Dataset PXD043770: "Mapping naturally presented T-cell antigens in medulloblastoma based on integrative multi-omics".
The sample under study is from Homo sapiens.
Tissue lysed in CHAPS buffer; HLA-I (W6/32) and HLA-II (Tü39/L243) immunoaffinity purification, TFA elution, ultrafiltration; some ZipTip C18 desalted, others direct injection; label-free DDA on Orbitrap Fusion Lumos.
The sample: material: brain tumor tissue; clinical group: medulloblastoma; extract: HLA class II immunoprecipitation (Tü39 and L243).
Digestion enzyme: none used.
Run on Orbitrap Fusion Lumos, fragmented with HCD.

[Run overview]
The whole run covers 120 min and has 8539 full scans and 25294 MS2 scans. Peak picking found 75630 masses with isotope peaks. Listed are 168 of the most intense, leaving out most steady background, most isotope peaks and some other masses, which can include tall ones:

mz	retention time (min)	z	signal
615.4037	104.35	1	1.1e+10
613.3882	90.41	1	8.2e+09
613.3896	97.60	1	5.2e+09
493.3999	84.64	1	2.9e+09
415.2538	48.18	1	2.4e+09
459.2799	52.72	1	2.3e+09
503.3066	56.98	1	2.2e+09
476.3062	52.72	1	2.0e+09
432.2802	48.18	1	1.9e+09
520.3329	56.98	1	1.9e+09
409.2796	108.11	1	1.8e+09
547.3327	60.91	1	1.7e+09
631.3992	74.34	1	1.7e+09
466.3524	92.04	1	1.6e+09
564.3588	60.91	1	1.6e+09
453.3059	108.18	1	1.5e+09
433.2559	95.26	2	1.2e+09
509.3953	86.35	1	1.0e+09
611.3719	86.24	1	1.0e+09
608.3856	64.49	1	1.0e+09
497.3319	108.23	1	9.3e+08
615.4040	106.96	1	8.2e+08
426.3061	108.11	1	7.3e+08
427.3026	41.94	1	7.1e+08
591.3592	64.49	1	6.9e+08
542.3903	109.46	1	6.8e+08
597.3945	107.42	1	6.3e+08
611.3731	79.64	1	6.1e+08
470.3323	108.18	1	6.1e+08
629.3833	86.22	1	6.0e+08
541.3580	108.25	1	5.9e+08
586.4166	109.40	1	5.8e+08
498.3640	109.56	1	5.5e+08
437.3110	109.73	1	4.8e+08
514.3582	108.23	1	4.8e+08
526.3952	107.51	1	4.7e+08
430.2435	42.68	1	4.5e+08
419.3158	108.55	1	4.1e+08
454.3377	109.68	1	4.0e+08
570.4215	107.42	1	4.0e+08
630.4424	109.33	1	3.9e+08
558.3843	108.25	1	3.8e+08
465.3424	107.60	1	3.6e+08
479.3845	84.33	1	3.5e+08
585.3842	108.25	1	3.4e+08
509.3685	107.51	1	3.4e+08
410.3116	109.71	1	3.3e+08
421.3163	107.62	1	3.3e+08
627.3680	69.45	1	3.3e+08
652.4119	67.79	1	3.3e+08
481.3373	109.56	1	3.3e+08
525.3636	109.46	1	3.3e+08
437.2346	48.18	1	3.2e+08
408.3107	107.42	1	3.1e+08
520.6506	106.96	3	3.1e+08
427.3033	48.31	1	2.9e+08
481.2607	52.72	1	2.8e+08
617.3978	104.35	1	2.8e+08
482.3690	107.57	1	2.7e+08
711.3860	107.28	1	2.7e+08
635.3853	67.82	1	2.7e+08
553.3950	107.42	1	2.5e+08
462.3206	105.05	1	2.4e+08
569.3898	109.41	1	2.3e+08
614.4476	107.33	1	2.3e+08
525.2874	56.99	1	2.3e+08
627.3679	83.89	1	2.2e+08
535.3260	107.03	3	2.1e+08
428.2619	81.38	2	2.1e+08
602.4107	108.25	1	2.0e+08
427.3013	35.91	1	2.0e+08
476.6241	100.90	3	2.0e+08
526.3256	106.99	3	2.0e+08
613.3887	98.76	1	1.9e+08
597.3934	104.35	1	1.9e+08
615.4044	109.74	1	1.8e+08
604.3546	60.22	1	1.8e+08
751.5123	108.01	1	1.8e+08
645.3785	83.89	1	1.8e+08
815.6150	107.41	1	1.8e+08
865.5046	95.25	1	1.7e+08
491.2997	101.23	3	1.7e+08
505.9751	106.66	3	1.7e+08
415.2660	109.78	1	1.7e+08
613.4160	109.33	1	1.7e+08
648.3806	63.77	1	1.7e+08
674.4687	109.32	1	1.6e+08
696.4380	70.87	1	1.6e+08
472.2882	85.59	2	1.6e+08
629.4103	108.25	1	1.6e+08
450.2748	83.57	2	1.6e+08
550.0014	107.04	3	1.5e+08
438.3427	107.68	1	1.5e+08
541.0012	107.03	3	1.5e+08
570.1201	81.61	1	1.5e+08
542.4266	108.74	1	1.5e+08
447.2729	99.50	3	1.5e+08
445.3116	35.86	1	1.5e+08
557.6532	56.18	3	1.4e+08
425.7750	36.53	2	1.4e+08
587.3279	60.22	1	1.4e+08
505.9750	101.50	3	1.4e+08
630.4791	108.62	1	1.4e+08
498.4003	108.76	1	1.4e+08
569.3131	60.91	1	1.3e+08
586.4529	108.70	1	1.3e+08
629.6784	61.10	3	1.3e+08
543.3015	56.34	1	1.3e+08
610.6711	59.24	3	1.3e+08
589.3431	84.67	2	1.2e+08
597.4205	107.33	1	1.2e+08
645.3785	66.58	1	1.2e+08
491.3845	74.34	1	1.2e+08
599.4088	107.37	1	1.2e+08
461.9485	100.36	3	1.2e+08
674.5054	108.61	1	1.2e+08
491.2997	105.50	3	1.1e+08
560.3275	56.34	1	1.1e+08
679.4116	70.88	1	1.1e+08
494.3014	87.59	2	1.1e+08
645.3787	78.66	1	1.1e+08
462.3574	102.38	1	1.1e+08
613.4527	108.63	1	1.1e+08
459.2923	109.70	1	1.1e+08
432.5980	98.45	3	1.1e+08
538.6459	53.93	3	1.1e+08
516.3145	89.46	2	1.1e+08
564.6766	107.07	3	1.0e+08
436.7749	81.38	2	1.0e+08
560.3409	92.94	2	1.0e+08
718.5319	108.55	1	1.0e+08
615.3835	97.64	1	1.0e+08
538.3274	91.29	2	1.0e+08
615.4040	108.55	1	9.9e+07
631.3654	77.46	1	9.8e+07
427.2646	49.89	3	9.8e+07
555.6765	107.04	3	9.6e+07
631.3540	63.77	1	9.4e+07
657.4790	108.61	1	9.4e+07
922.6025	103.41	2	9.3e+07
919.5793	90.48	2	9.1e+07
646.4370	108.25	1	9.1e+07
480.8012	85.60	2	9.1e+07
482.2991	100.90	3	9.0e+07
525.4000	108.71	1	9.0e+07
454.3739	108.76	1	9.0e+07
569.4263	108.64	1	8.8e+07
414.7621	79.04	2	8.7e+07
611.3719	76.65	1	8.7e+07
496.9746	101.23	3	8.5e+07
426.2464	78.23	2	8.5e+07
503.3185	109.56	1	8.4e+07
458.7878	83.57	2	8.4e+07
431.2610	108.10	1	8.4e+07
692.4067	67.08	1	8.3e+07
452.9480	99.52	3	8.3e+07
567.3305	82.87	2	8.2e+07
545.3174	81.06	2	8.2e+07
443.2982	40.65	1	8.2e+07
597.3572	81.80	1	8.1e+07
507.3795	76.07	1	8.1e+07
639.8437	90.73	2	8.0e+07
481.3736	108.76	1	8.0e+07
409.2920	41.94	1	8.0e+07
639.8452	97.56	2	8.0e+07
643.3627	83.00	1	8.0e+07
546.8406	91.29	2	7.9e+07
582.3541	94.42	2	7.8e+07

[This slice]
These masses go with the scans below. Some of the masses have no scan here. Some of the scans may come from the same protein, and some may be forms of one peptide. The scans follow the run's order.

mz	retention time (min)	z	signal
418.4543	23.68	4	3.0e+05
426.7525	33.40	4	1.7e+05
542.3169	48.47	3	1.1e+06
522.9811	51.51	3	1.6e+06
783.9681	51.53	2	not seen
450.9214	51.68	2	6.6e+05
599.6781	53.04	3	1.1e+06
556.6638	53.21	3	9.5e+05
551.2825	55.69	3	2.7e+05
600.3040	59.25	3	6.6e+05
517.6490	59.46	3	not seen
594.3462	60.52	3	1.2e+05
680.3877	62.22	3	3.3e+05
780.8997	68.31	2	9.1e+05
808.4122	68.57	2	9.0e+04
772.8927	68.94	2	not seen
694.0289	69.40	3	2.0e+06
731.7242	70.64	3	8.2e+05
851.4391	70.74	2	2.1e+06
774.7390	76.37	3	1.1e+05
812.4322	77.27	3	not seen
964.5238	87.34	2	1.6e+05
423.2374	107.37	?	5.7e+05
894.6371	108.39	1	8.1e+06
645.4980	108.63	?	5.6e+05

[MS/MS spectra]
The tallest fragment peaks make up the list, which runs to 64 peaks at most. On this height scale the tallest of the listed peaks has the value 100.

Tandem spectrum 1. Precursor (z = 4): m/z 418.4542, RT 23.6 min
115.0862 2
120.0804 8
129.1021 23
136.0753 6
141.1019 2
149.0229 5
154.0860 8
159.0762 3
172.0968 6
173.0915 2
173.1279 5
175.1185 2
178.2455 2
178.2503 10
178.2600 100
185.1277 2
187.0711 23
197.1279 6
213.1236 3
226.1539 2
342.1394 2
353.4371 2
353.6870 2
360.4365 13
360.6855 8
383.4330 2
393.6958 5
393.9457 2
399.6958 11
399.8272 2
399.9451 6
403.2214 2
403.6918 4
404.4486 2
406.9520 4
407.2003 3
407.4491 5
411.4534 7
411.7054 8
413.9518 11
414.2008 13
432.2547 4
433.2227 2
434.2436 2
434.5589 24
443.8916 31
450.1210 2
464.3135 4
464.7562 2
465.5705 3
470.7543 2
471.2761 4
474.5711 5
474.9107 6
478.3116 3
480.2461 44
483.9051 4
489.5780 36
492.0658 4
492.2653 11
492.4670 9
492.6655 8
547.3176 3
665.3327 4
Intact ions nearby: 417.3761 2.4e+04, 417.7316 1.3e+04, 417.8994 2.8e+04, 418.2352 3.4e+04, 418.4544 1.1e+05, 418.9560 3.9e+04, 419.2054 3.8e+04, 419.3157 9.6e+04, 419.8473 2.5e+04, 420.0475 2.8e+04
Best hit: unidentified

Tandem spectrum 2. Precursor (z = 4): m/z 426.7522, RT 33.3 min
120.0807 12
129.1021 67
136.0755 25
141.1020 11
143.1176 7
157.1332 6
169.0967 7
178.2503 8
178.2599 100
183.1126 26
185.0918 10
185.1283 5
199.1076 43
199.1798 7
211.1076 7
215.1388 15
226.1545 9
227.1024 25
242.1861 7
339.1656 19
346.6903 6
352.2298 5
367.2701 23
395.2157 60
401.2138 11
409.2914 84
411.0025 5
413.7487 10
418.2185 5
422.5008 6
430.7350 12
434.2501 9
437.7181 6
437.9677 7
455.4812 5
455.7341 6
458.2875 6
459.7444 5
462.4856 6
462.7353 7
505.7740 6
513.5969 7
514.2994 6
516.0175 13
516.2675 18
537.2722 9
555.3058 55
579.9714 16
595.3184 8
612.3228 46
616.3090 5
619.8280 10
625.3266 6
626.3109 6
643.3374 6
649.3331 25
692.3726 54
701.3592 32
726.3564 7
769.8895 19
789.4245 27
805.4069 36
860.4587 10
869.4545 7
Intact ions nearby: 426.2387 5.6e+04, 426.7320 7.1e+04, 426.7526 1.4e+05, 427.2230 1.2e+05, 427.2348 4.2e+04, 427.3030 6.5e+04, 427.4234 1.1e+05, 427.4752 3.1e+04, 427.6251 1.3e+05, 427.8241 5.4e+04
Best hit: TM[Oxidation]KIKIIAPPERKY 90%
From: Actin, cytoplasmic 2 (ACTG1, P63261) (or a close relative)
Peak assignments:
- 595.3184: y(4)
- 692.3726: y(5) +P
- 346.6903: y(5)++
- 789.4245: y(6) +P
- 395.2157: y(6)++
- 860.4587: y(7) +A
- 430.7350: y(7)++
- 458.2875: b(8)++
- 185.0918: b(2)-CH4SO
- 136.0755: Imm-Y

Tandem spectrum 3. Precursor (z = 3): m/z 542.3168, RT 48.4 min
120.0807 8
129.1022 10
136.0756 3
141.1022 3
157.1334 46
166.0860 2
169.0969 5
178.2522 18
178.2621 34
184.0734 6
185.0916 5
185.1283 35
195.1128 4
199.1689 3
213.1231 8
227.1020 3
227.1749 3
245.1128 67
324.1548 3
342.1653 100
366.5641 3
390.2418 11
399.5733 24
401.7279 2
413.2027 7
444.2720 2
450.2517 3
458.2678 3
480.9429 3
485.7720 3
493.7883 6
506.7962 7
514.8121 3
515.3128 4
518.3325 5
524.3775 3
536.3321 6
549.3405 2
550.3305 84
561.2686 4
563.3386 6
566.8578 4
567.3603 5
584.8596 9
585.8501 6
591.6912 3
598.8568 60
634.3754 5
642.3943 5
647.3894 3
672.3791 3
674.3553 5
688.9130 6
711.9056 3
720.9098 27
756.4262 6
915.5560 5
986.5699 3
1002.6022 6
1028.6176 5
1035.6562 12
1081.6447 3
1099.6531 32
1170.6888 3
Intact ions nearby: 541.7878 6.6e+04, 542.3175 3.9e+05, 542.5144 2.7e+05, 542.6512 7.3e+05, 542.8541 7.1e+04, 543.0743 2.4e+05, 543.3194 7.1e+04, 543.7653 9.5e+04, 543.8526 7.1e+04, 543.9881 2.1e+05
Best hit: LAPSTM[Oxidation]KIKIIAPPE 99%
From: Actin, cytoplasmic 2 (ACTG1, P63261) (or a close relative)
Peak assignments:
- 245.1128: y(2) +PE
- 342.1653: y(3) +P
- 413.2027: y(4) +A
- 672.3791: y(12)++
- 720.9098: y(13)++ +P
- 480.9429: y(13)+++
- 756.4262: y(14)++ +A
- 185.1283: b(2) +LA
- 986.5699: b(9)
- 493.7883: b(9)++
- 1099.6531: b(10) +I
- 550.3305: b(10)++
- 642.3943: b(12)++ +IA
- 227.1020: y(2)-H2O
- 324.1548: y(3)-H2O
- 688.9130: y(13)-CH4SO++
- 711.9056: y(13)-H2O++
- 1035.6562: b(10)-CH4SO
- 1081.6447: b(10)-H2O
- 157.1334: a(2)
- 141.1022: internal AP-CO
- 169.0969: internal AP
- 185.0916: internal PS
- 195.1128: internal PP
- 227.1749: internal II
- 561.2686: internal PSTM[Oxidation]K
- 674.3553: internal PSTM[Oxidation]KI

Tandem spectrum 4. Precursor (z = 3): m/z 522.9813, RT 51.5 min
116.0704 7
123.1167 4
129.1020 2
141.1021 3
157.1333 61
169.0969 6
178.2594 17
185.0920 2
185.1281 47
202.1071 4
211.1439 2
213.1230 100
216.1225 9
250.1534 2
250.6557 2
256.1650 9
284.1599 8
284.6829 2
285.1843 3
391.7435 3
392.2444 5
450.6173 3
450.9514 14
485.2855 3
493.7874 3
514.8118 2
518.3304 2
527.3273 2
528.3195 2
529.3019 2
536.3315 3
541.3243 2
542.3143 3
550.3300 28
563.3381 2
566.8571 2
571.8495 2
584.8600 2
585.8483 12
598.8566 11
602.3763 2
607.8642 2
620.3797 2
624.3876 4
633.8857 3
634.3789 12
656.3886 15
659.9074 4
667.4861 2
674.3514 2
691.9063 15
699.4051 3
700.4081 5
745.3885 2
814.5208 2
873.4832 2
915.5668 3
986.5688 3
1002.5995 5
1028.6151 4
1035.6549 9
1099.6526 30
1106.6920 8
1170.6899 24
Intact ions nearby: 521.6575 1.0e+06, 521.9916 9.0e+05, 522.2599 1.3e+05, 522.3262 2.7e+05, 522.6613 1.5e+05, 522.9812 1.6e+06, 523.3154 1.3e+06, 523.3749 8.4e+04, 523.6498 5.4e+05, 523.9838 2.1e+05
Best hit: ALAPSTM[Oxidation]KIKIIAPP 99%
From: Actin, cytoplasmic 2 (ACTG1, P63261) (or a close relative)
Peak assignments:
- 116.0704: y(1) +P
- 213.1230: y(2) +P
- 284.1599: y(3) +A
- 607.8642: y(11)++
- 656.3886: y(12)++ +P
- 691.9063: y(13)++ +A
- 185.1281: b(2) +AL
- 256.1650: b(3) +A
- 529.3019: b(10)++
- 1170.6899: b(11) +I
- 585.8483: b(11)++
- 598.8566: y(11)-H2O++
- 624.3876: y(12)-CH4SO++
- 659.9074: y(13)-CH4SO++
- 1106.6920: b(11)-CH4SO
- 157.1333: a(2)
- 141.1021: internal AP-CO
- 169.0969: internal AP
- 185.0920: internal PS
- 674.3514: internal PSTM[Oxidation]KI

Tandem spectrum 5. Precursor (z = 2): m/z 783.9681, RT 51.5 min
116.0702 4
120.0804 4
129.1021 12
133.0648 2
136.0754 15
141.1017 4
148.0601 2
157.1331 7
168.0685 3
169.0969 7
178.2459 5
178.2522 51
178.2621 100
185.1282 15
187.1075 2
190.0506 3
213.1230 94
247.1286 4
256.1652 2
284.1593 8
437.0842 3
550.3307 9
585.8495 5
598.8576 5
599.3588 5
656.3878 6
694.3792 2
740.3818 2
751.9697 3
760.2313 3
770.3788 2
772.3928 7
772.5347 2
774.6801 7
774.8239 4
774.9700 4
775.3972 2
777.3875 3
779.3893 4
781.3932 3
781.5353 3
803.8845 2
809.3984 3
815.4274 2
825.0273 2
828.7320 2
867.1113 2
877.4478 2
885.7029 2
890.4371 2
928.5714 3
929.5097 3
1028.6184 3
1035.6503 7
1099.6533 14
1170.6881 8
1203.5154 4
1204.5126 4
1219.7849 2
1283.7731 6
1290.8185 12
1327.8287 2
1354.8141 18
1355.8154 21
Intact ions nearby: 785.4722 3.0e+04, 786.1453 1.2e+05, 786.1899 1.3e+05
Same neutral mass as scan 4, in a different charge state and at about the same time. Recurring here: scan 4's b(2), b(3), b(11), b(11)++, y(1), y(2), y(3) and y(12)++.
Best hit: ALAPSTM[Oxidation]KIKIIAPP 99%
From: Actin, cytoplasmic 2 (ACTG1, P63261) (or a close relative)
Peak assignments:
- 116.0702: y(1) +P
- 213.1230: y(2) +P
- 284.1593: y(3) +A
- 656.3878: y(12)++
- 185.1282: b(2) +AL
- 256.1652: b(3) +A
- 929.5097: b(9)
- 1170.6881: b(11) +KI
- 585.8495: b(11)++
- 1283.7731: b(12) +I
- 1354.8141: b(13) +A
- 598.8576: y(11)-H2O++
- 1290.8185: b(13)-CH4SO
- 157.1331: a(2)
- 751.9697: prec-CH4SO++
- 599.3588: y(11)-H2O++ isotope
- 1355.8154: b(13) isotope

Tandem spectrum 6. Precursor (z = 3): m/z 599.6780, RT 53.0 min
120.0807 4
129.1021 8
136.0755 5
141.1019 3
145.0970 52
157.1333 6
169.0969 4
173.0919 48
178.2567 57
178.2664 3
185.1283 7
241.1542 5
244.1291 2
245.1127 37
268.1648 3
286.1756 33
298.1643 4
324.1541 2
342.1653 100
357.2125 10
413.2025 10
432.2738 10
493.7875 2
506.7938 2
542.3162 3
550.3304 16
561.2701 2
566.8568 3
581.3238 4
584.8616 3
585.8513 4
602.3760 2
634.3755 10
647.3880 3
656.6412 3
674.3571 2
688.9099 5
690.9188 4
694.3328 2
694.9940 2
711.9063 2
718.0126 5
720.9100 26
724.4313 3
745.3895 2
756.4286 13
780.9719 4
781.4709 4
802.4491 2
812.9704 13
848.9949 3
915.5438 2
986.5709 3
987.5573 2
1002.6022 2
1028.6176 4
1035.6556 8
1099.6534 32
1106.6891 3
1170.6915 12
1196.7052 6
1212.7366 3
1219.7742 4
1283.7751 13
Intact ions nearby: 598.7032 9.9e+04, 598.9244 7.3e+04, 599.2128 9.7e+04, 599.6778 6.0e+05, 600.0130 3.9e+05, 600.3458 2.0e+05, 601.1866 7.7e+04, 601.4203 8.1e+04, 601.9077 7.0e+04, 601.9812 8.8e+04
Against scan 3, the neutral mass is about 172.08 Da heavier. Shared peaks include scan 3's y(2), y(3), y(4), y(13)++ and y(14)++. Moved by the same mass: scan 3's b(2) to 357.2125 (b(4) here).
Best hit: TALAPSTM[Oxidation]KIKIIAPPE 90%
From: Actin, cytoplasmic 2 (ACTG1, P63261) (or a close relative)
Peak assignments:
- 245.1127: y(2) +PE
- 342.1653: y(3) +P
- 413.2025: y(4) +A
- 720.9100: y(13)++
- 756.4286: y(14)++ +A
- 812.9704: y(15)++ +L
- 542.3162: y(15)+++
- 173.0919: b(2) +TA
- 286.1756: b(3) +L
- 357.2125: b(4) +A
- 324.1541: y(3)-H2O
- 688.9099: y(13)-CH4SO++
- 711.9063: y(13)-H2O++
- 724.4313: y(14)-CH4SO++
- 780.9719: y(15)-CH4SO++
- 268.1648: b(3)-H2O
- 145.0970: a(2)
- 141.1019: internal AP-CO
- 157.1333: internal AL-CO
- 169.0969: internal AP
- 185.1283: internal AL
- 561.2701: internal PSTM[Oxidation]K
- 674.3571: internal PSTM[Oxidation]KI
- 781.4709: y(15)-CH4SO++ isotope

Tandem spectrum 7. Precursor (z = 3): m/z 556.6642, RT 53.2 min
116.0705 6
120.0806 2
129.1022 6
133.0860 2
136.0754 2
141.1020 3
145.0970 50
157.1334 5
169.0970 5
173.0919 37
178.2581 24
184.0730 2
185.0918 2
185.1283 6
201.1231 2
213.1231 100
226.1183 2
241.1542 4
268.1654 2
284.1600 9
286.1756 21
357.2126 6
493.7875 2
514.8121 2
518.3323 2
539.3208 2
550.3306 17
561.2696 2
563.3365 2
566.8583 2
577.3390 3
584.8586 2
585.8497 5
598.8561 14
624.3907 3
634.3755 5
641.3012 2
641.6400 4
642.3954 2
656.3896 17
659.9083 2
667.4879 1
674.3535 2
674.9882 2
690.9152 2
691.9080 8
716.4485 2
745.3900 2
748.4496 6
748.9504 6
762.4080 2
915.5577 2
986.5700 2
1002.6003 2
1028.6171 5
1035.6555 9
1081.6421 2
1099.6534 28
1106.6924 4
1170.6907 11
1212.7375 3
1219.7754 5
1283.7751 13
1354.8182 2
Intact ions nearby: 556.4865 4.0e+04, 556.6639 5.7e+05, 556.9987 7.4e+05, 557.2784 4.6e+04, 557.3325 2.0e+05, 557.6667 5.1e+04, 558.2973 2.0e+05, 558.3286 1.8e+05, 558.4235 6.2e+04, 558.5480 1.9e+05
Against scan 4, this peptide measures about 101.05 Da heavier. Recurring here: scan 4's y(1), y(2), y(3), y(12)++ and y(13)++. Moved by the same mass: scan 4's b(2) to 286.1756 (b(3) here), b(3) to 357.2126 (b(4) here).
Best hit: TALAPSTM[Oxidation]KIKIIAPP 90%
From: Actin, cytoplasmic 2 (ACTG1, P63261) (or a close relative)
Peak assignments:
- 116.0705: y(1) +P
- 213.1231: y(2) +P
- 284.1600: y(3) +A
- 656.3896: y(12)++
- 691.9080: y(13)++ +A
- 748.4496: y(14)++ +L
- 173.0919: b(2) +TA
- 286.1756: b(3) +L
- 357.2126: b(4) +A
- 598.8561: y(11)-H2O++
- 624.3907: y(12)-CH4SO++
- 659.9083: y(13)-CH4SO++
- 716.4485: y(14)-CH4SO++
- 268.1654: b(3)-H2O
- 145.0970: a(2)
- 141.1020: internal AP-CO
- 157.1334: internal AL-CO
- 169.0970: internal AP
- 185.0918: internal PS
- 185.1283: internal AL
- 561.2696: internal PSTM[Oxidation]K
- 674.3535: internal PSTM[Oxidation]KI
- 748.9504: y(14)++ isotope

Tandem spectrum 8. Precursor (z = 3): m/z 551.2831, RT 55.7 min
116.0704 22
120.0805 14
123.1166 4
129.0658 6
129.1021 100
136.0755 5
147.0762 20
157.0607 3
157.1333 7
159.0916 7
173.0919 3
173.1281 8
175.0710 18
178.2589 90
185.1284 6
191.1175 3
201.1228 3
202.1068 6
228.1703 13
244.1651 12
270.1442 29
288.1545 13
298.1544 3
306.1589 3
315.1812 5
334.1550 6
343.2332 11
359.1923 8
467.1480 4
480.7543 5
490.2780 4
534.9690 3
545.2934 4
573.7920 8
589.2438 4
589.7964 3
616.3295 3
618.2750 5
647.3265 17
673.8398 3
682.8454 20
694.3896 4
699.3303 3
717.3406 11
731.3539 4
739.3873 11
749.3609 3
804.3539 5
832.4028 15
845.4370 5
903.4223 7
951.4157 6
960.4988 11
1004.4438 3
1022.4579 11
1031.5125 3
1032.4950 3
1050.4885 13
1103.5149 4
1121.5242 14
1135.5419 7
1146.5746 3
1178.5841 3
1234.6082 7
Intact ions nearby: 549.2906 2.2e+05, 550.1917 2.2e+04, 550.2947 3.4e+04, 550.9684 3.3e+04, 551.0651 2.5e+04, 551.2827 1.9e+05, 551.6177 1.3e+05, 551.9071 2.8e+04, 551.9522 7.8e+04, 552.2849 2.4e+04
Best hit: SSLAFWKTDASDVKP 99%
From: Beta-2-glycoprotein 1 (APOH, P02749)
Peak assignments:
- 116.0704: y(1) +P
- 244.1651: y(2) +K
- 343.2332: y(3) +V
- 545.2934: y(5) +SD
- 616.3295: y(6) +A
- 731.3539: y(7) +D
- 832.4028: y(8) +T
- 960.4988: y(9) +K
- 480.7543: y(9)++
- 1146.5746: y(10) +W
- 573.7920: y(10)++
- 647.3265: y(11)++ +F
- 682.8454: y(12)++ +A
- 739.3873: y(13)++ +L
- 175.0710: b(2) +SS
- 288.1545: b(3) +L
- 359.1923: b(4) +A
- 673.8398: y(12)-H2O++
- 157.0607: b(2)-H2O
- 270.1442: b(3)-H2O
- 147.0762: a(2)
- 120.0805: Imm-F
- 159.0916: Imm-W

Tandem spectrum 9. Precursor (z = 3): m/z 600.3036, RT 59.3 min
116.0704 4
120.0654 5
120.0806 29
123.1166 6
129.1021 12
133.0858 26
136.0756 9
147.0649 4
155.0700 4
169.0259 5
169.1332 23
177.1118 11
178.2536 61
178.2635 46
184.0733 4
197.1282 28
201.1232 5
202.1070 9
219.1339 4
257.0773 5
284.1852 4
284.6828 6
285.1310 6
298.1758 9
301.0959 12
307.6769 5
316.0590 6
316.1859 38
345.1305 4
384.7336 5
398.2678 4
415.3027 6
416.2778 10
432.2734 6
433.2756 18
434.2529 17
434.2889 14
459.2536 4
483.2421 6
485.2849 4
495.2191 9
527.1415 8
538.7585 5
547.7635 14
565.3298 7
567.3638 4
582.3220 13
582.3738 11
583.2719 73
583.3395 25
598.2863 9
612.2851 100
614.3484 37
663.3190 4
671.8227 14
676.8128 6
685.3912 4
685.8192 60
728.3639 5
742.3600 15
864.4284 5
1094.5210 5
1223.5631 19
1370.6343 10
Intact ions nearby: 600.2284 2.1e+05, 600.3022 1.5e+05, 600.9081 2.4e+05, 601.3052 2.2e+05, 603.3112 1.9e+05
Best hit: HGERAELATEEFLPVT 99%
From: 26S proteasome non-ATPase regulatory subunit 2 (PSMD2, Q13200)
Peak assignments:
- 120.0654: y(1) +T
- 219.1339: y(2) +V
- 316.1859: y(3) +P
- 864.4284: b(8)
- 483.2421: b(9)++ +T
- 1094.5210: b(10) +E
- 547.7635: b(10)++
- 1223.5631: b(11) +E
- 612.2851: b(11)++
- 1370.6343: b(12) +F
- 685.8192: b(12)++
- 742.3600: b(13)++ +L
- 201.1232: y(2)-H2O
- 298.1758: y(3)-H2O
- 538.7585: b(10)-H2O++
- 676.8128: b(12)-H2O++
- 120.0806: Imm-F

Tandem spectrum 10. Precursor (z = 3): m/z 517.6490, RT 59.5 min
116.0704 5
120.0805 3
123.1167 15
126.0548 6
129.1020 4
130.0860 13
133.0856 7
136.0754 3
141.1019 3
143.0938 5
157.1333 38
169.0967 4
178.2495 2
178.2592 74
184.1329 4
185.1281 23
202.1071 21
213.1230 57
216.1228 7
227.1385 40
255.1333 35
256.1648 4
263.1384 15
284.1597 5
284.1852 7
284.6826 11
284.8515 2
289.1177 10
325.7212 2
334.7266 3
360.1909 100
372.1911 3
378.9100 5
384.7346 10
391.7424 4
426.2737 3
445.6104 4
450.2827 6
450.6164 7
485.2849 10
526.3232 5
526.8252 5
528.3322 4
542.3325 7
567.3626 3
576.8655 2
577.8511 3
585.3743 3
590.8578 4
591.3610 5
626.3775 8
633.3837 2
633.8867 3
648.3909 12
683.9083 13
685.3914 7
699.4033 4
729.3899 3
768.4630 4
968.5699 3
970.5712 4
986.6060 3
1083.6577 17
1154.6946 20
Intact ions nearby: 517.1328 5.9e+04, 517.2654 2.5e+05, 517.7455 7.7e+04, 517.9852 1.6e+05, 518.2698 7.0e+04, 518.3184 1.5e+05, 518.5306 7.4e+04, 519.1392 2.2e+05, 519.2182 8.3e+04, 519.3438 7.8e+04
Against scan 5, the neutral mass is about 16.00 Da lighter. Recurring here: scan 5's b(2), b(3), y(1), y(2) and y(3). Shifted by that mass, divided by the ion's charge: that scan's b(11) to 1154.6946, b(11)++ to 577.8511, y(12)++ to 648.3909.
Best hit: ALAPSTMKIKIIAPP 90%
From: Actin, cytoplasmic 2 (ACTG1, P63261) (or a close relative)
Peak assignments:
- 116.0704: y(1) +P
- 213.1230: y(2) +P
- 284.1597: y(3) +A
- 648.3909: y(12)++
- 683.9083: y(13)++ +A
- 185.1281: b(2) +AL
- 256.1648: b(3) +A
- 1154.6946: b(11)
- 577.8511: b(11)++
- 590.8578: y(11)-H2O++
- 157.1333: a(2)
- 591.3610: y(11)-H2O++ isotope

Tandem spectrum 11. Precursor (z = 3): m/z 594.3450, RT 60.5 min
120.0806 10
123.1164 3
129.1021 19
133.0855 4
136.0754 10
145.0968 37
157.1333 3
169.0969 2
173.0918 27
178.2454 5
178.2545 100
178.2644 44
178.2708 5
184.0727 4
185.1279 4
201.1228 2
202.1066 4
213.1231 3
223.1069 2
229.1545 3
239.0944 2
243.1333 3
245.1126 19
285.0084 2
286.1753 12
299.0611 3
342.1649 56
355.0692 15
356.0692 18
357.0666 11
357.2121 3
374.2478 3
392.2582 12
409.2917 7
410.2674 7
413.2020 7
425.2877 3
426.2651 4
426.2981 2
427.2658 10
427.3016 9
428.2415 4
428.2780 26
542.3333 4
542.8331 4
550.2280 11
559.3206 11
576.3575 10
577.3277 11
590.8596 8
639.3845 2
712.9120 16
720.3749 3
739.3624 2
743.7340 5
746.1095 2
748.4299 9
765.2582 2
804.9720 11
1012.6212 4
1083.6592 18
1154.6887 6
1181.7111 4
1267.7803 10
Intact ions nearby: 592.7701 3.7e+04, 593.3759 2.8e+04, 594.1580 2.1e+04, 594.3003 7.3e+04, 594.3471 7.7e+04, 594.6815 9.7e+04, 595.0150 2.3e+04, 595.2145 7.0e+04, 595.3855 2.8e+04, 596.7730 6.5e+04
Compared with scan 6, this peptide measures about 16.00 Da lighter. Shared peaks include that scan's b(2), b(3), b(4), y(2), y(3) and y(4). Shifted by that mass, divided by the ion's charge: that scan's y(13)++ to 712.9120, y(14)++ to 748.4299, y(15)++ to 804.9720.
Best hit: TALAPSTMKIKIIAPPE 90%
From: Actin, cytoplasmic 2 (ACTG1, P63261) (or a close relative)
Peak assignments:
- 245.1126: y(2) +PE
- 342.1649: y(3) +P
- 413.2020: y(4) +A
- 712.9120: y(13)++
- 748.4299: y(14)++ +A
- 804.9720: y(15)++ +L
- 173.0918: b(2) +TA
- 286.1753: b(3) +L
- 357.2121: b(4) +A
- 145.0968: a(2)

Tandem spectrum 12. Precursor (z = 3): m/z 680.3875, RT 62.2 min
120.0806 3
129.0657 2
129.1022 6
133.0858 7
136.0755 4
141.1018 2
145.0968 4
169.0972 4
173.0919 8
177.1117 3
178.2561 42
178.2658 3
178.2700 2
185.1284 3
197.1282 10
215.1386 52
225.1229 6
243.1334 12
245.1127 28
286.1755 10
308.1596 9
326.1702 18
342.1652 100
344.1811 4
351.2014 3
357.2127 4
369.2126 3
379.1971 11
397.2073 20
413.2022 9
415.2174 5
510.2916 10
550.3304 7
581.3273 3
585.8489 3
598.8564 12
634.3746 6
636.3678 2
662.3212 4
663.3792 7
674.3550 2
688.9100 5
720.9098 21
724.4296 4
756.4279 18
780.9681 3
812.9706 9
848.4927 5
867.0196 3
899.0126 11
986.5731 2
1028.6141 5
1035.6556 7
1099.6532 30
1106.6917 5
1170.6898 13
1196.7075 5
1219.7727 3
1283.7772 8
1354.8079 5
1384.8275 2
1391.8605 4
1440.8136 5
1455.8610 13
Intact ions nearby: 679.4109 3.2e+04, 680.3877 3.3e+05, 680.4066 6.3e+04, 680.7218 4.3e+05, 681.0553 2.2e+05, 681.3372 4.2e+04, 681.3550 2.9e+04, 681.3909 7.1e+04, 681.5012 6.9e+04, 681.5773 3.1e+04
Relative to scan 6, this peptide measures about 242.13 Da heavier. Recurring here: that scan's y(2), y(3), y(4), y(13)++, y(14)++ and y(15)++. Shifted by that mass: that scan's b(2) to 415.2174 (b(4) here).
Best hit: EITALAPSTM[Oxidation]KIKIIAPPE 90%
From: Actin, cytoplasmic 2 (ACTG1, P63261) (or a close relative)
Peak assignments:
- 245.1127: y(2) +PE
- 342.1652: y(3) +P
- 413.2022: y(4) +A
- 1440.8136: y(13)
- 720.9098: y(13)++
- 756.4279: y(14)++ +A
- 812.9706: y(15)++ +L
- 848.4927: y(16)++ +A
- 899.0126: y(17)++ +T
- 243.1334: b(2) +EI
- 344.1811: b(3) +T
- 415.2174: b(4) +A
- 663.3792: y(12)-H2O++
- 688.9100: y(13)-CH4SO++
- 724.4296: y(14)-CH4SO++
- 780.9681: y(15)-CH4SO++
- 225.1229: b(2)-H2O
- 326.1702: b(3)-H2O
- 397.2073: b(4)-H2O
- 510.2916: b(5)-H2O
- 581.3273: b(6)-H2O
- 215.1386: a(2)
- 141.1018: internal AP-CO
- 145.0968: internal TA-CO
- 169.0972: internal AP
- 173.0919: internal TA
- 185.1284: internal AL
- 286.1755: internal ITA
- 357.2127: internal TALA
- 369.2126: internal LAPS
- 674.3550: internal PSTM[Oxidation]KI

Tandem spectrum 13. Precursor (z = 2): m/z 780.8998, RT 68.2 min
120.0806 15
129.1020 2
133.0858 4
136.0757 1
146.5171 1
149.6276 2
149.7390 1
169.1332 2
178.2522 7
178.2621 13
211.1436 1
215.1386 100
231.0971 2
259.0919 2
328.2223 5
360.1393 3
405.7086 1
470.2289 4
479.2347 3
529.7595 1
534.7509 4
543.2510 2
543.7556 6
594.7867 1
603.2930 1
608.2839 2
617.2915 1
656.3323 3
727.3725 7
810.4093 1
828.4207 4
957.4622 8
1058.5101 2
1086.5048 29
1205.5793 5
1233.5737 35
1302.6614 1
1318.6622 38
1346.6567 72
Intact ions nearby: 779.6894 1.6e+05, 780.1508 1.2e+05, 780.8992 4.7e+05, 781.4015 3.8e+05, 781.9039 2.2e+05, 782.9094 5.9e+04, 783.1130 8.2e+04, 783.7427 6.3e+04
Best hit: GERAELATEEFLPV 99%
From: 26S proteasome non-ATPase regulatory subunit 2 (PSMD2, Q13200)
Peak assignments:
- 215.1386: y(2) +PV
- 328.2223: y(3) +L
- 543.2510: b(5)
- 656.3323: b(6) +L
- 727.3725: b(7) +A
- 828.4207: b(8) +T
- 957.4622: b(9) +E
- 479.2347: b(9)++
- 1086.5048: b(10) +E
- 543.7556: b(10)++
- 1233.5737: b(11) +F
- 617.2915: b(11)++
- 1346.6567: b(12) +L
- 810.4093: b(8)-H2O
- 405.7086: b(8)-H2O++
- 470.2289: b(9)-H2O++
- 534.7509: b(10)-H2O++
- 608.2839: b(11)-H2O++
- 1058.5101: a(10)
- 1205.5793: a(11)
- 1318.6622: a(12)
- 211.1436: internal LP
- 231.0971: internal TE
- 259.0919: internal EE
- 360.1393: internal TEE
- 120.0806: Imm-F

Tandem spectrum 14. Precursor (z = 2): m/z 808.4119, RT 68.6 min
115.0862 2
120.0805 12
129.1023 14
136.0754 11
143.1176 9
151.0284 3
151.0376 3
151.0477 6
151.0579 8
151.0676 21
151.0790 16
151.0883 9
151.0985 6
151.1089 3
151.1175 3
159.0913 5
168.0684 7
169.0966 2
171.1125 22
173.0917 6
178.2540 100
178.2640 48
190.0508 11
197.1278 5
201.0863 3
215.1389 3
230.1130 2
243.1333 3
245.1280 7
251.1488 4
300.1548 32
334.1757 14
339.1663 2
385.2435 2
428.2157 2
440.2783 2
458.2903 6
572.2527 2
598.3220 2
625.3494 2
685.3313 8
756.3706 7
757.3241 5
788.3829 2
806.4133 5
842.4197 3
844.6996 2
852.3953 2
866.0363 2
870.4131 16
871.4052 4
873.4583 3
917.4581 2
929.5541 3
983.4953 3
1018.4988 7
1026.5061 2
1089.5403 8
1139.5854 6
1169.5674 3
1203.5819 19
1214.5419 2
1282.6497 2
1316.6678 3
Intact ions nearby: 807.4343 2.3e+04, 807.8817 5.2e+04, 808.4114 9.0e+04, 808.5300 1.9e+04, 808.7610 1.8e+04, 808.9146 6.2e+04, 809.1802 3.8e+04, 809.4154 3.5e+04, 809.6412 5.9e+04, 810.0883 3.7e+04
Best hit: VAEINATM[Oxidation]SVHLPFA 99%
From: Septin-11 (SEPTIN11, Q9NVA2)
Peak assignments:
- 334.1757: y(3) +PFA
- 917.4581: y(8)
- 1018.4988: y(9) +T
- 1089.5403: y(10) +A
- 1203.5819: y(11) +N
- 1316.6678: y(12) +I
- 171.1125: b(2) +VA
- 300.1548: b(3) +E
- 598.3220: b(6) +INA
- 1169.5674: b(11)
- 1282.6497: b(12) +L
- 1139.5854: y(11)-CH4SO
- 143.1176: a(2)
- 428.2157: internal AEIN
- 120.0805: Imm-F

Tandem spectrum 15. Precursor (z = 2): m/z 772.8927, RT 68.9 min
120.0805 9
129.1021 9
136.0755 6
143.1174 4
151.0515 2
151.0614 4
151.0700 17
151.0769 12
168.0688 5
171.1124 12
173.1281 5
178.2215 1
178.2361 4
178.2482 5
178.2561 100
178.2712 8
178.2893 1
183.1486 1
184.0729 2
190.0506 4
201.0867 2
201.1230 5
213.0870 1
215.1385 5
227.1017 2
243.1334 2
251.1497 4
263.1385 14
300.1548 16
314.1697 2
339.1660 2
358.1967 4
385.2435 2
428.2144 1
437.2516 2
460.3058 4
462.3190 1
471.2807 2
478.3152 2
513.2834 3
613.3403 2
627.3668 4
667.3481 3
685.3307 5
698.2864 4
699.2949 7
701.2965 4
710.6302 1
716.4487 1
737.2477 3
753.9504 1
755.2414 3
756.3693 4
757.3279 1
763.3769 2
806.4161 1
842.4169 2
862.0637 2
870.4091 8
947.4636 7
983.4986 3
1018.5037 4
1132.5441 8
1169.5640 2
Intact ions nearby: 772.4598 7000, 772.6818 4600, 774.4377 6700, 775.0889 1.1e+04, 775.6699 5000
Relative to scan 14, the neutral mass is about 71.04 Da lighter. Recurring here: scan 14's b(2), b(3) and b(11). Shifted by that mass: scan 14's y(3) to 263.1385 (y(2) here), y(9) to 947.4636 (y(8) here), y(10) to 1018.5037 (y(9) here), y(11) to 1132.5441 (y(10) here).
Best hit: VAEINATM[Oxidation]SVHLPF 99%
From: Septin-11 (SEPTIN11, Q9NVA2)
Peak assignments:
- 263.1385: y(2) +PF
- 513.2834: y(4) +HL
- 947.4636: y(8)
- 1018.5037: y(9) +A
- 1132.5441: y(10) +N
- 171.1124: b(2) +VA
- 300.1548: b(3) +E
- 1169.5640: b(11)
- 143.1174: a(2)
- 314.1697: internal AEI
- 428.2144: internal AEIN
- 437.2516: internal SVHL
- 120.0805: Imm-F

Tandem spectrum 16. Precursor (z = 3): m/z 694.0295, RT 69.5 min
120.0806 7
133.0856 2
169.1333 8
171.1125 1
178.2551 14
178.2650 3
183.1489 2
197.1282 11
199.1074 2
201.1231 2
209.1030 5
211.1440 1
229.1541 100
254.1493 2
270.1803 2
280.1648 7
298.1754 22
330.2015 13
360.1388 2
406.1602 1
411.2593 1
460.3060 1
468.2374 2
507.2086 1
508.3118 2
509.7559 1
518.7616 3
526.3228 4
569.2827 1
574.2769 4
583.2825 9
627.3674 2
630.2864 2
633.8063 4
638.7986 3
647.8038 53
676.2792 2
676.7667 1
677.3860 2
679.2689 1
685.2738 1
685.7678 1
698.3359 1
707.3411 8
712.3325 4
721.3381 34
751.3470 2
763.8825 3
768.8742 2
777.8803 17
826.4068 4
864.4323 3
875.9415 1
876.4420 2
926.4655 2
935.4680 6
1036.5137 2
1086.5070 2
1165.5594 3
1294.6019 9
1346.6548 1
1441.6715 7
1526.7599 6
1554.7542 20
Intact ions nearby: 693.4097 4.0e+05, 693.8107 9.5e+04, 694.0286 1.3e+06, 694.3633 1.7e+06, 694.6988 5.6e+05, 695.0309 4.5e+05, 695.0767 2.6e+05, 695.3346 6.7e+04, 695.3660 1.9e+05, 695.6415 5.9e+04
Best hit: AHGERAELATEEFLPVTPI 99%
From: 26S proteasome non-ATPase regulatory subunit 2 (PSMD2, Q13200)
Peak assignments:
- 229.1541: y(2) +PI
- 330.2015: y(3) +T
- 526.3228: y(5) +PV
- 209.1030: b(2) +AH
- 751.3470: b(7)
- 864.4323: b(8) +L
- 935.4680: b(9) +A
- 468.2374: b(9)++
- 1036.5137: b(10) +T
- 518.7616: b(10)++
- 1165.5594: b(11) +E
- 583.2825: b(11)++
- 1294.6019: b(12) +E
- 647.8038: b(12)++
- 1441.6715: b(13) +F
- 721.3381: b(13)++
- 1554.7542: b(14) +L
- 777.8803: b(14)++
- 826.4068: b(15)++ +P
- 875.9415: b(16)++ +V
- 926.4655: b(17)++ +T
- 211.1440: y(2)-H2O
- 411.2593: y(4)-H2O
- 508.3118: y(5)-H2O
- 509.7559: b(10)-H2O++
- 574.2769: b(11)-H2O++
- 638.7986: b(12)-H2O++
- 712.3325: b(13)-H2O++
- 768.8742: b(14)-H2O++
- 1526.7599: a(14)
- 169.1333: internal PV-CO
- 171.1125: internal TP-CO
- 197.1282: internal PV
- 199.1074: internal TP
- 201.1231: internal VT
- 280.1648: internal PVT-H2O
- 298.1754: internal PVT
- 360.1388: internal TEE
- 406.1602: internal EEF
- 507.2086: internal TEEF
- 120.0806: Imm-F
- 876.4420: b(16)++ isotope

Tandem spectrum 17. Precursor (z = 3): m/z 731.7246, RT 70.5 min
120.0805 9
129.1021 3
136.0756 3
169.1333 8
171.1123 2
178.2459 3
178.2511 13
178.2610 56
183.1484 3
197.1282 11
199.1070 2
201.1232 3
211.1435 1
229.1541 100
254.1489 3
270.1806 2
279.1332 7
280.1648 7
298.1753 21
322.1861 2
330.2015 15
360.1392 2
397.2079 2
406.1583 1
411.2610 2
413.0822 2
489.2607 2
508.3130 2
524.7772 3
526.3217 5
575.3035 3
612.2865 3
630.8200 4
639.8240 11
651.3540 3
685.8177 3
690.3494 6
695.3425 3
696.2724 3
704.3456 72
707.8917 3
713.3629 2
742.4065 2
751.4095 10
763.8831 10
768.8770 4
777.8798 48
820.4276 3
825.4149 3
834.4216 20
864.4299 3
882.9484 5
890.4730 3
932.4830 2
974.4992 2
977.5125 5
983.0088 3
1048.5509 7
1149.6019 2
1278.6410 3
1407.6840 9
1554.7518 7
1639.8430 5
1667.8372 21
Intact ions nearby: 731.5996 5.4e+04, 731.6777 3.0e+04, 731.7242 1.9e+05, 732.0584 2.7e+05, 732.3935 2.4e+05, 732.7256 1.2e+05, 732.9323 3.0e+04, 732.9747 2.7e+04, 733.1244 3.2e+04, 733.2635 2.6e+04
Against scan 16, the neutral mass is about 113.09 Da heavier. The peaks in common include that scan's y(2), y(3) and y(5). Moved by the same mass, divided by the ion's charge: scan 16's b(2) to 322.1861 (b(3) here), b(7) to 864.4299 (b(8) here), b(8) to 977.5125 (b(9) here), b(9) to 1048.5509 (b(10) here), b(9)++ to 524.7772 (b(10)++ here).
Best hit: LAHGERAELATEEFLPVTPI 99%
From: 26S proteasome non-ATPase regulatory subunit 2 (PSMD2, Q13200)
Peak assignments:
- 229.1541: y(2) +PI
- 330.2015: y(3) +T
- 526.3217: y(5) +PV
- 322.1861: b(3) +LAH
- 864.4299: b(8)
- 977.5125: b(9) +L
- 489.2607: b(9)++
- 1048.5509: b(10) +A
- 524.7772: b(10)++
- 1149.6019: b(11) +T
- 575.3035: b(11)++
- 1278.6410: b(12) +E
- 639.8240: b(12)++
- 1407.6840: b(13) +E
- 704.3456: b(13)++
- 1554.7518: b(14) +F
- 777.8798: b(14)++
- 1667.8372: b(15) +L
- 834.4216: b(15)++
- 882.9484: b(16)++ +P
- 932.4830: b(17)++ +V
- 983.0088: b(18)++ +T
- 211.1435: y(2)-H2O
- 411.2610: y(4)-H2O
- 508.3130: y(5)-H2O
- 630.8200: b(12)-H2O++
- 695.3425: b(13)-H2O++
- 768.8770: b(14)-H2O++
- 825.4149: b(15)-H2O++
- 974.4992: b(18)-NH3++
- 1639.8430: a(15)
- 169.1333: internal PV-CO
- 171.1123: internal TP-CO
- 197.1282: internal PV
- 199.1070: internal TP
- 201.1232: internal VT
- 280.1648: internal PVT-H2O
- 298.1753: internal PVT
- 360.1392: internal TEE
- 406.1583: internal EEF
- 120.0805: Imm-F

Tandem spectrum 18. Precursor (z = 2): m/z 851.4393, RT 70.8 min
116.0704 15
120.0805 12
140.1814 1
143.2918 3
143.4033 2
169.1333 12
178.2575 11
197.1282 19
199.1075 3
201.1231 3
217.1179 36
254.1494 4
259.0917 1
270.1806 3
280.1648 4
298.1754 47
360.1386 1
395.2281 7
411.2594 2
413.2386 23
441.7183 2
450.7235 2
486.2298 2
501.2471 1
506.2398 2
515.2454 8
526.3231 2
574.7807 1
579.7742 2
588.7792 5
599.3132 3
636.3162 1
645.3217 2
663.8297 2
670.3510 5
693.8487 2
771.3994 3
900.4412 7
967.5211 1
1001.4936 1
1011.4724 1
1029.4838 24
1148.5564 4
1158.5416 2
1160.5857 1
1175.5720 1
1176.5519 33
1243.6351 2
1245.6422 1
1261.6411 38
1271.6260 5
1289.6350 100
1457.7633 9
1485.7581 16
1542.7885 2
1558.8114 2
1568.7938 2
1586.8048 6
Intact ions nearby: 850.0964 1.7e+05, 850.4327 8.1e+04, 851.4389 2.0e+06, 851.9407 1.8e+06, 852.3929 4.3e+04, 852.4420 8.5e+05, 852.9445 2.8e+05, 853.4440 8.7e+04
Relative to scan 16, the neutral mass is about 378.20 Da lighter. Shifted by that mass, divided by the ion's charge: that scan's b(8) to 486.2298 (b(4) here), b(14) to 1176.5519 (b(10) here), b(14)++ to 588.7792 (b(10)++ here).
Best hit: ERAELATEEFLPVTP 99%
From: 26S proteasome non-ATPase regulatory subunit 2 (PSMD2, Q13200)
Peak assignments:
- 116.0704: y(1) +P
- 217.1179: y(2) +T
- 413.2386: y(4) +PV
- 526.3231: y(5) +L
- 486.2298: b(4)
- 599.3132: b(5) +L
- 670.3510: b(6) +A
- 771.3994: b(7) +T
- 900.4412: b(8) +E
- 450.7235: b(8)++
- 1029.4838: b(9) +E
- 515.2454: b(9)++
- 1176.5519: b(10) +F
- 588.7792: b(10)++
- 1289.6350: b(11) +L
- 645.3217: b(11)++
- 693.8487: b(12)++ +P
- 1485.7581: b(13) +V
- 1586.8048: b(14) +T
- 199.1075: y(2)-H2O
- 298.1754: y(3)-H2O
- 395.2281: y(4)-H2O
- 441.7183: b(8)-H2O++
- 1011.4724: b(9)-H2O
- 506.2398: b(9)-H2O++
- 1158.5416: b(10)-H2O
- 579.7742: b(10)-H2O++
- 1271.6260: b(11)-H2O
- 636.3162: b(11)-H2O++
- 1568.7938: b(14)-H2O
- 1001.4936: a(9)
- 1148.5564: a(10)
- 1261.6411: a(11)
- 1457.7633: a(13)
- 1558.8114: a(14)
- 169.1333: internal PV-CO
- 197.1282: internal PV
- 201.1231: internal VT
- 259.0917: internal EE
- 360.1386: internal TEE
- 411.2594: internal LPVT
- 120.0805: Imm-F

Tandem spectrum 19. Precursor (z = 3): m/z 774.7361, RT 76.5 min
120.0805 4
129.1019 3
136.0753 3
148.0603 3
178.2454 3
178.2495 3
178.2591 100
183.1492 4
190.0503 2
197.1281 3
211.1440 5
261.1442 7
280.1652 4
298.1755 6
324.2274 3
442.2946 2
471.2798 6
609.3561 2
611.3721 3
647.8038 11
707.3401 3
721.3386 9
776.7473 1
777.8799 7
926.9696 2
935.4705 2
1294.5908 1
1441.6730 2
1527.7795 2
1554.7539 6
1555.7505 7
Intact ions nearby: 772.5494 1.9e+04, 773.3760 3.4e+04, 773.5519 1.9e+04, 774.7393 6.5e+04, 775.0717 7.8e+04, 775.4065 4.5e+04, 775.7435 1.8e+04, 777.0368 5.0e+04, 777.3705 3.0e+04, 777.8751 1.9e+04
Against scan 16, this peptide measures about 242.12 Da heavier. Shared peaks include scan 16's b(9), b(12), b(12)++, b(13), b(13)++, b(14) and b(14)++. Moved by the same mass: scan 16's y(2) to 471.2798 (y(4) here).
Best hit: AHGERAELATEEFLPVTPILE 90%
From: 26S proteasome non-ATPase regulatory subunit 2 (PSMD2, Q13200)
Peak assignments:
- 148.0603: y(1) +E
- 261.1442: y(2) +L
- 471.2798: y(4) +PI
- 935.4705: b(9)
- 1294.5908: b(12) +TEE
- 647.8038: b(12)++
- 1441.6730: b(13) +F
- 721.3386: b(13)++
- 1554.7539: b(14) +L
- 777.8799: b(14)++
- 280.1652: internal PVT-H2O
- 298.1755: internal PVT
- 324.2274: internal PIL
- 120.0805: Imm-F
- 1555.7505: b(14) isotope

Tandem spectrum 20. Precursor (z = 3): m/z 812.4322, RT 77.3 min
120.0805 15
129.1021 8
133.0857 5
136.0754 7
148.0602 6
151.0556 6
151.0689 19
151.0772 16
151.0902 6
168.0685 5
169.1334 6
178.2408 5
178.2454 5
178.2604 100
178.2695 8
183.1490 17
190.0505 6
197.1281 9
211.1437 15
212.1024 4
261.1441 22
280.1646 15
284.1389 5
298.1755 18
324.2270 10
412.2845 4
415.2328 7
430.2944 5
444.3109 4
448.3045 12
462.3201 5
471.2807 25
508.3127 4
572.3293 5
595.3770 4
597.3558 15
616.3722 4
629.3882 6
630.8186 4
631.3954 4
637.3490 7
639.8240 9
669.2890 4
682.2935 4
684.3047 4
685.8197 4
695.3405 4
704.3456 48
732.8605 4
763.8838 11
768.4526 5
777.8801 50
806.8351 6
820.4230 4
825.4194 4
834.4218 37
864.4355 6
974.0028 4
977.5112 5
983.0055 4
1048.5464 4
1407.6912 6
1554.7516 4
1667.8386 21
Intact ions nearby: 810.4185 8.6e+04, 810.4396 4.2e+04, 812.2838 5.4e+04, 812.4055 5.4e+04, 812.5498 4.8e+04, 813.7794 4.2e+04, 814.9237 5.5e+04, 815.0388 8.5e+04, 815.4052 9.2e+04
Relative to scan 19, the neutral mass is about 113.09 Da heavier. Recurring here: that scan's y(1), y(2) and y(4). Shifted by that mass, divided by the ion's charge: that scan's b(9) to 1048.5464 (b(10) here), b(12) to 1407.6912 (b(13) here), b(12)++ to 704.3456 (b(13)++ here), b(13) to 1554.7516 (b(14) here), b(13)++ to 777.8801 (b(14)++ here).
Best hit: LAHGERAELATEEFLPVTPILE 99%
From: 26S proteasome non-ATPase regulatory subunit 2 (PSMD2, Q13200)
Peak assignments:
- 148.0602: y(1) +E
- 261.1441: y(2) +L
- 471.2807: y(4) +PI
- 572.3293: y(5) +T
- 768.4526: y(7) +PV
- 864.4355: b(8)
- 977.5112: b(9) +L
- 1048.5464: b(10) +A
- 639.8240: b(12)++ +TE
- 1407.6912: b(13) +E
- 704.3456: b(13)++
- 1554.7516: b(14) +F
- 777.8801: b(14)++
- 1667.8386: b(15) +L
- 834.4218: b(15)++
- 983.0055: b(18)++ +PVT
- 630.8186: b(12)-H2O++
- 695.3405: b(13)-H2O++
- 825.4194: b(15)-H2O++
- 974.0028: b(18)-H2O++
- 169.1334: internal PV-CO
- 183.1490: internal LP-CO
- 197.1281: internal PV
- 211.1437: internal LP
- 280.1646: internal PVT-H2O
- 298.1755: internal PVT
- 324.2270: internal PIL
- 508.3127: internal PVTPI
- 120.0805: Imm-F

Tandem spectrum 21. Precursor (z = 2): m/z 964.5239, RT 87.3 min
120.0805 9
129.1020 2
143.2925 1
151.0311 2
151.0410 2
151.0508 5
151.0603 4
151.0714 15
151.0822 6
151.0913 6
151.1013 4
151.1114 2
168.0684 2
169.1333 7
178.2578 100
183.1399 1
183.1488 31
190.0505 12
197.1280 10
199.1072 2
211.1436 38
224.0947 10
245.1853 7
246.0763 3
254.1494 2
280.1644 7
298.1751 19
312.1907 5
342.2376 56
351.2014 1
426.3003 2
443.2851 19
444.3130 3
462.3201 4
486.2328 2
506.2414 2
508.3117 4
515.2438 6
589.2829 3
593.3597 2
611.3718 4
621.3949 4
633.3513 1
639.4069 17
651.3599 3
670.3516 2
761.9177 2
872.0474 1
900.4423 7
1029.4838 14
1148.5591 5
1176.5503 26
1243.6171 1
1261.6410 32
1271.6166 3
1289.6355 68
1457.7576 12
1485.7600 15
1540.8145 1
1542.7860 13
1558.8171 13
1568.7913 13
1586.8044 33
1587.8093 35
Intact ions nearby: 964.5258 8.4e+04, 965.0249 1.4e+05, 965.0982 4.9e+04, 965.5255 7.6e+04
Compared with scan 18, this peptide measures about 226.17 Da heavier. The peaks in common include that scan's b(6), b(8), b(9), b(9)++, b(10), b(11), b(13) and b(14). Shifted by that mass: scan 18's y(1) to 342.2376 (y(3) here), y(2) to 443.2851 (y(4) here), y(4) to 639.4069 (y(6) here).
Best hit: ERAELATEEFLPVTPIL 99%
From: 26S proteasome non-ATPase regulatory subunit 2 (PSMD2, Q13200)
Peak assignments:
- 245.1853: y(2) +IL
- 342.2376: y(3) +P
- 443.2851: y(4) +T
- 639.4069: y(6) +PV
- 486.2328: b(4)
- 670.3516: b(6) +LA
- 900.4423: b(8) +TE
- 1029.4838: b(9) +E
- 515.2438: b(9)++
- 1176.5503: b(10) +F
- 1289.6355: b(11) +L
- 1485.7600: b(13) +PV
- 1586.8044: b(14) +T
- 621.3949: y(6)-H2O
- 506.2414: b(9)-H2O++
- 1271.6166: b(11)-H2O
- 1568.7913: b(14)-H2O
- 1148.5591: a(10)
- 1261.6410: a(11)
- 1457.7576: a(13)
- 1558.8171: a(14)
- 169.1333: internal PV-CO
- 183.1488: internal LP-CO
- 197.1280: internal PV
- 199.1072: internal TP
- 211.1436: internal LP
- 280.1644: internal PVT-H2O
- 298.1751: internal PVT
- 312.1907: internal TPI
- 508.3117: internal PVTPI
- 120.0805: Imm-F
- 1587.8093: b(14) isotope

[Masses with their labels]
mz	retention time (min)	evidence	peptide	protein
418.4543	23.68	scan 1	unassigned	-
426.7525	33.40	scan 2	TM[Oxidation]KIKIIAPPERKY	ACTG1 (or a close relative)
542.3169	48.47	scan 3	LAPSTM[Oxidation]KIKIIAPPE	ACTG1 (or a close relative)
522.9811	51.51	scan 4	ALAPSTM[Oxidation]KIKIIAPP	ACTG1 (or a close relative)
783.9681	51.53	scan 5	ALAPSTM[Oxidation]KIKIIAPP	ACTG1 (or a close relative)
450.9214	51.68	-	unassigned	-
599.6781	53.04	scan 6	TALAPSTM[Oxidation]KIKIIAPPE	ACTG1 (or a close relative)
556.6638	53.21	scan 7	TALAPSTM[Oxidation]KIKIIAPP	ACTG1 (or a close relative)
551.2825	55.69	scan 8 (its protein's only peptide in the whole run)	SSLAFWKTDASDVKP	APOH (rests on one peptide)
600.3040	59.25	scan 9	HGERAELATEEFLPVT	PSMD2
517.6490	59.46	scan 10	ALAPSTMKIKIIAPP	ACTG1 (or a close relative)
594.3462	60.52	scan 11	TALAPSTMKIKIIAPPE	ACTG1 (or a close relative)
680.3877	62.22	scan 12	EITALAPSTM[Oxidation]KIKIIAPPE	ACTG1 (or a close relative)
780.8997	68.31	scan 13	GERAELATEEFLPV	PSMD2
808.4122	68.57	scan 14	VAEINATM[Oxidation]SVHLPFA	SEPTIN11
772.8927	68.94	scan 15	VAEINATM[Oxidation]SVHLPF	SEPTIN11
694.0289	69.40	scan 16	AHGERAELATEEFLPVTPI	PSMD2
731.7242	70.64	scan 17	LAHGERAELATEEFLPVTPI	PSMD2
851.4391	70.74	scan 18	ERAELATEEFLPVTP	PSMD2
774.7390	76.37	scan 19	AHGERAELATEEFLPVTPILE	PSMD2
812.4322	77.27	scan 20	LAHGERAELATEEFLPVTPILE	PSMD2
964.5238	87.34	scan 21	ERAELATEEFLPVTPIL	PSMD2
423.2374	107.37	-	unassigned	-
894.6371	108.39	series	probably a PEG-type polymer or detergent, one of a series with steps of C2H4O	-
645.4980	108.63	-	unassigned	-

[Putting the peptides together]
- Scans 2, 3, 4, 5, 6, 7, 10, 11 and 12: 6 peptides of Actin, cytoplasmic 2 (ACTG1, P63261). These scans cover residues 316-337 of its 375 residues. Each could also come from a close relative.
- Scans 9, 13, 16, 17, 18, 19, 20 and 21: 8 peptides of 26S proteasome non-ATPase regulatory subunit 2 (PSMD2, Q13200). These scans cover residues 874-895 of its 908 residues.
- Scans 14 and 15: 2 peptides of Septin-11 (SEPTIN11, Q9NVA2). These scans cover residues 221-235 of its 429 residues.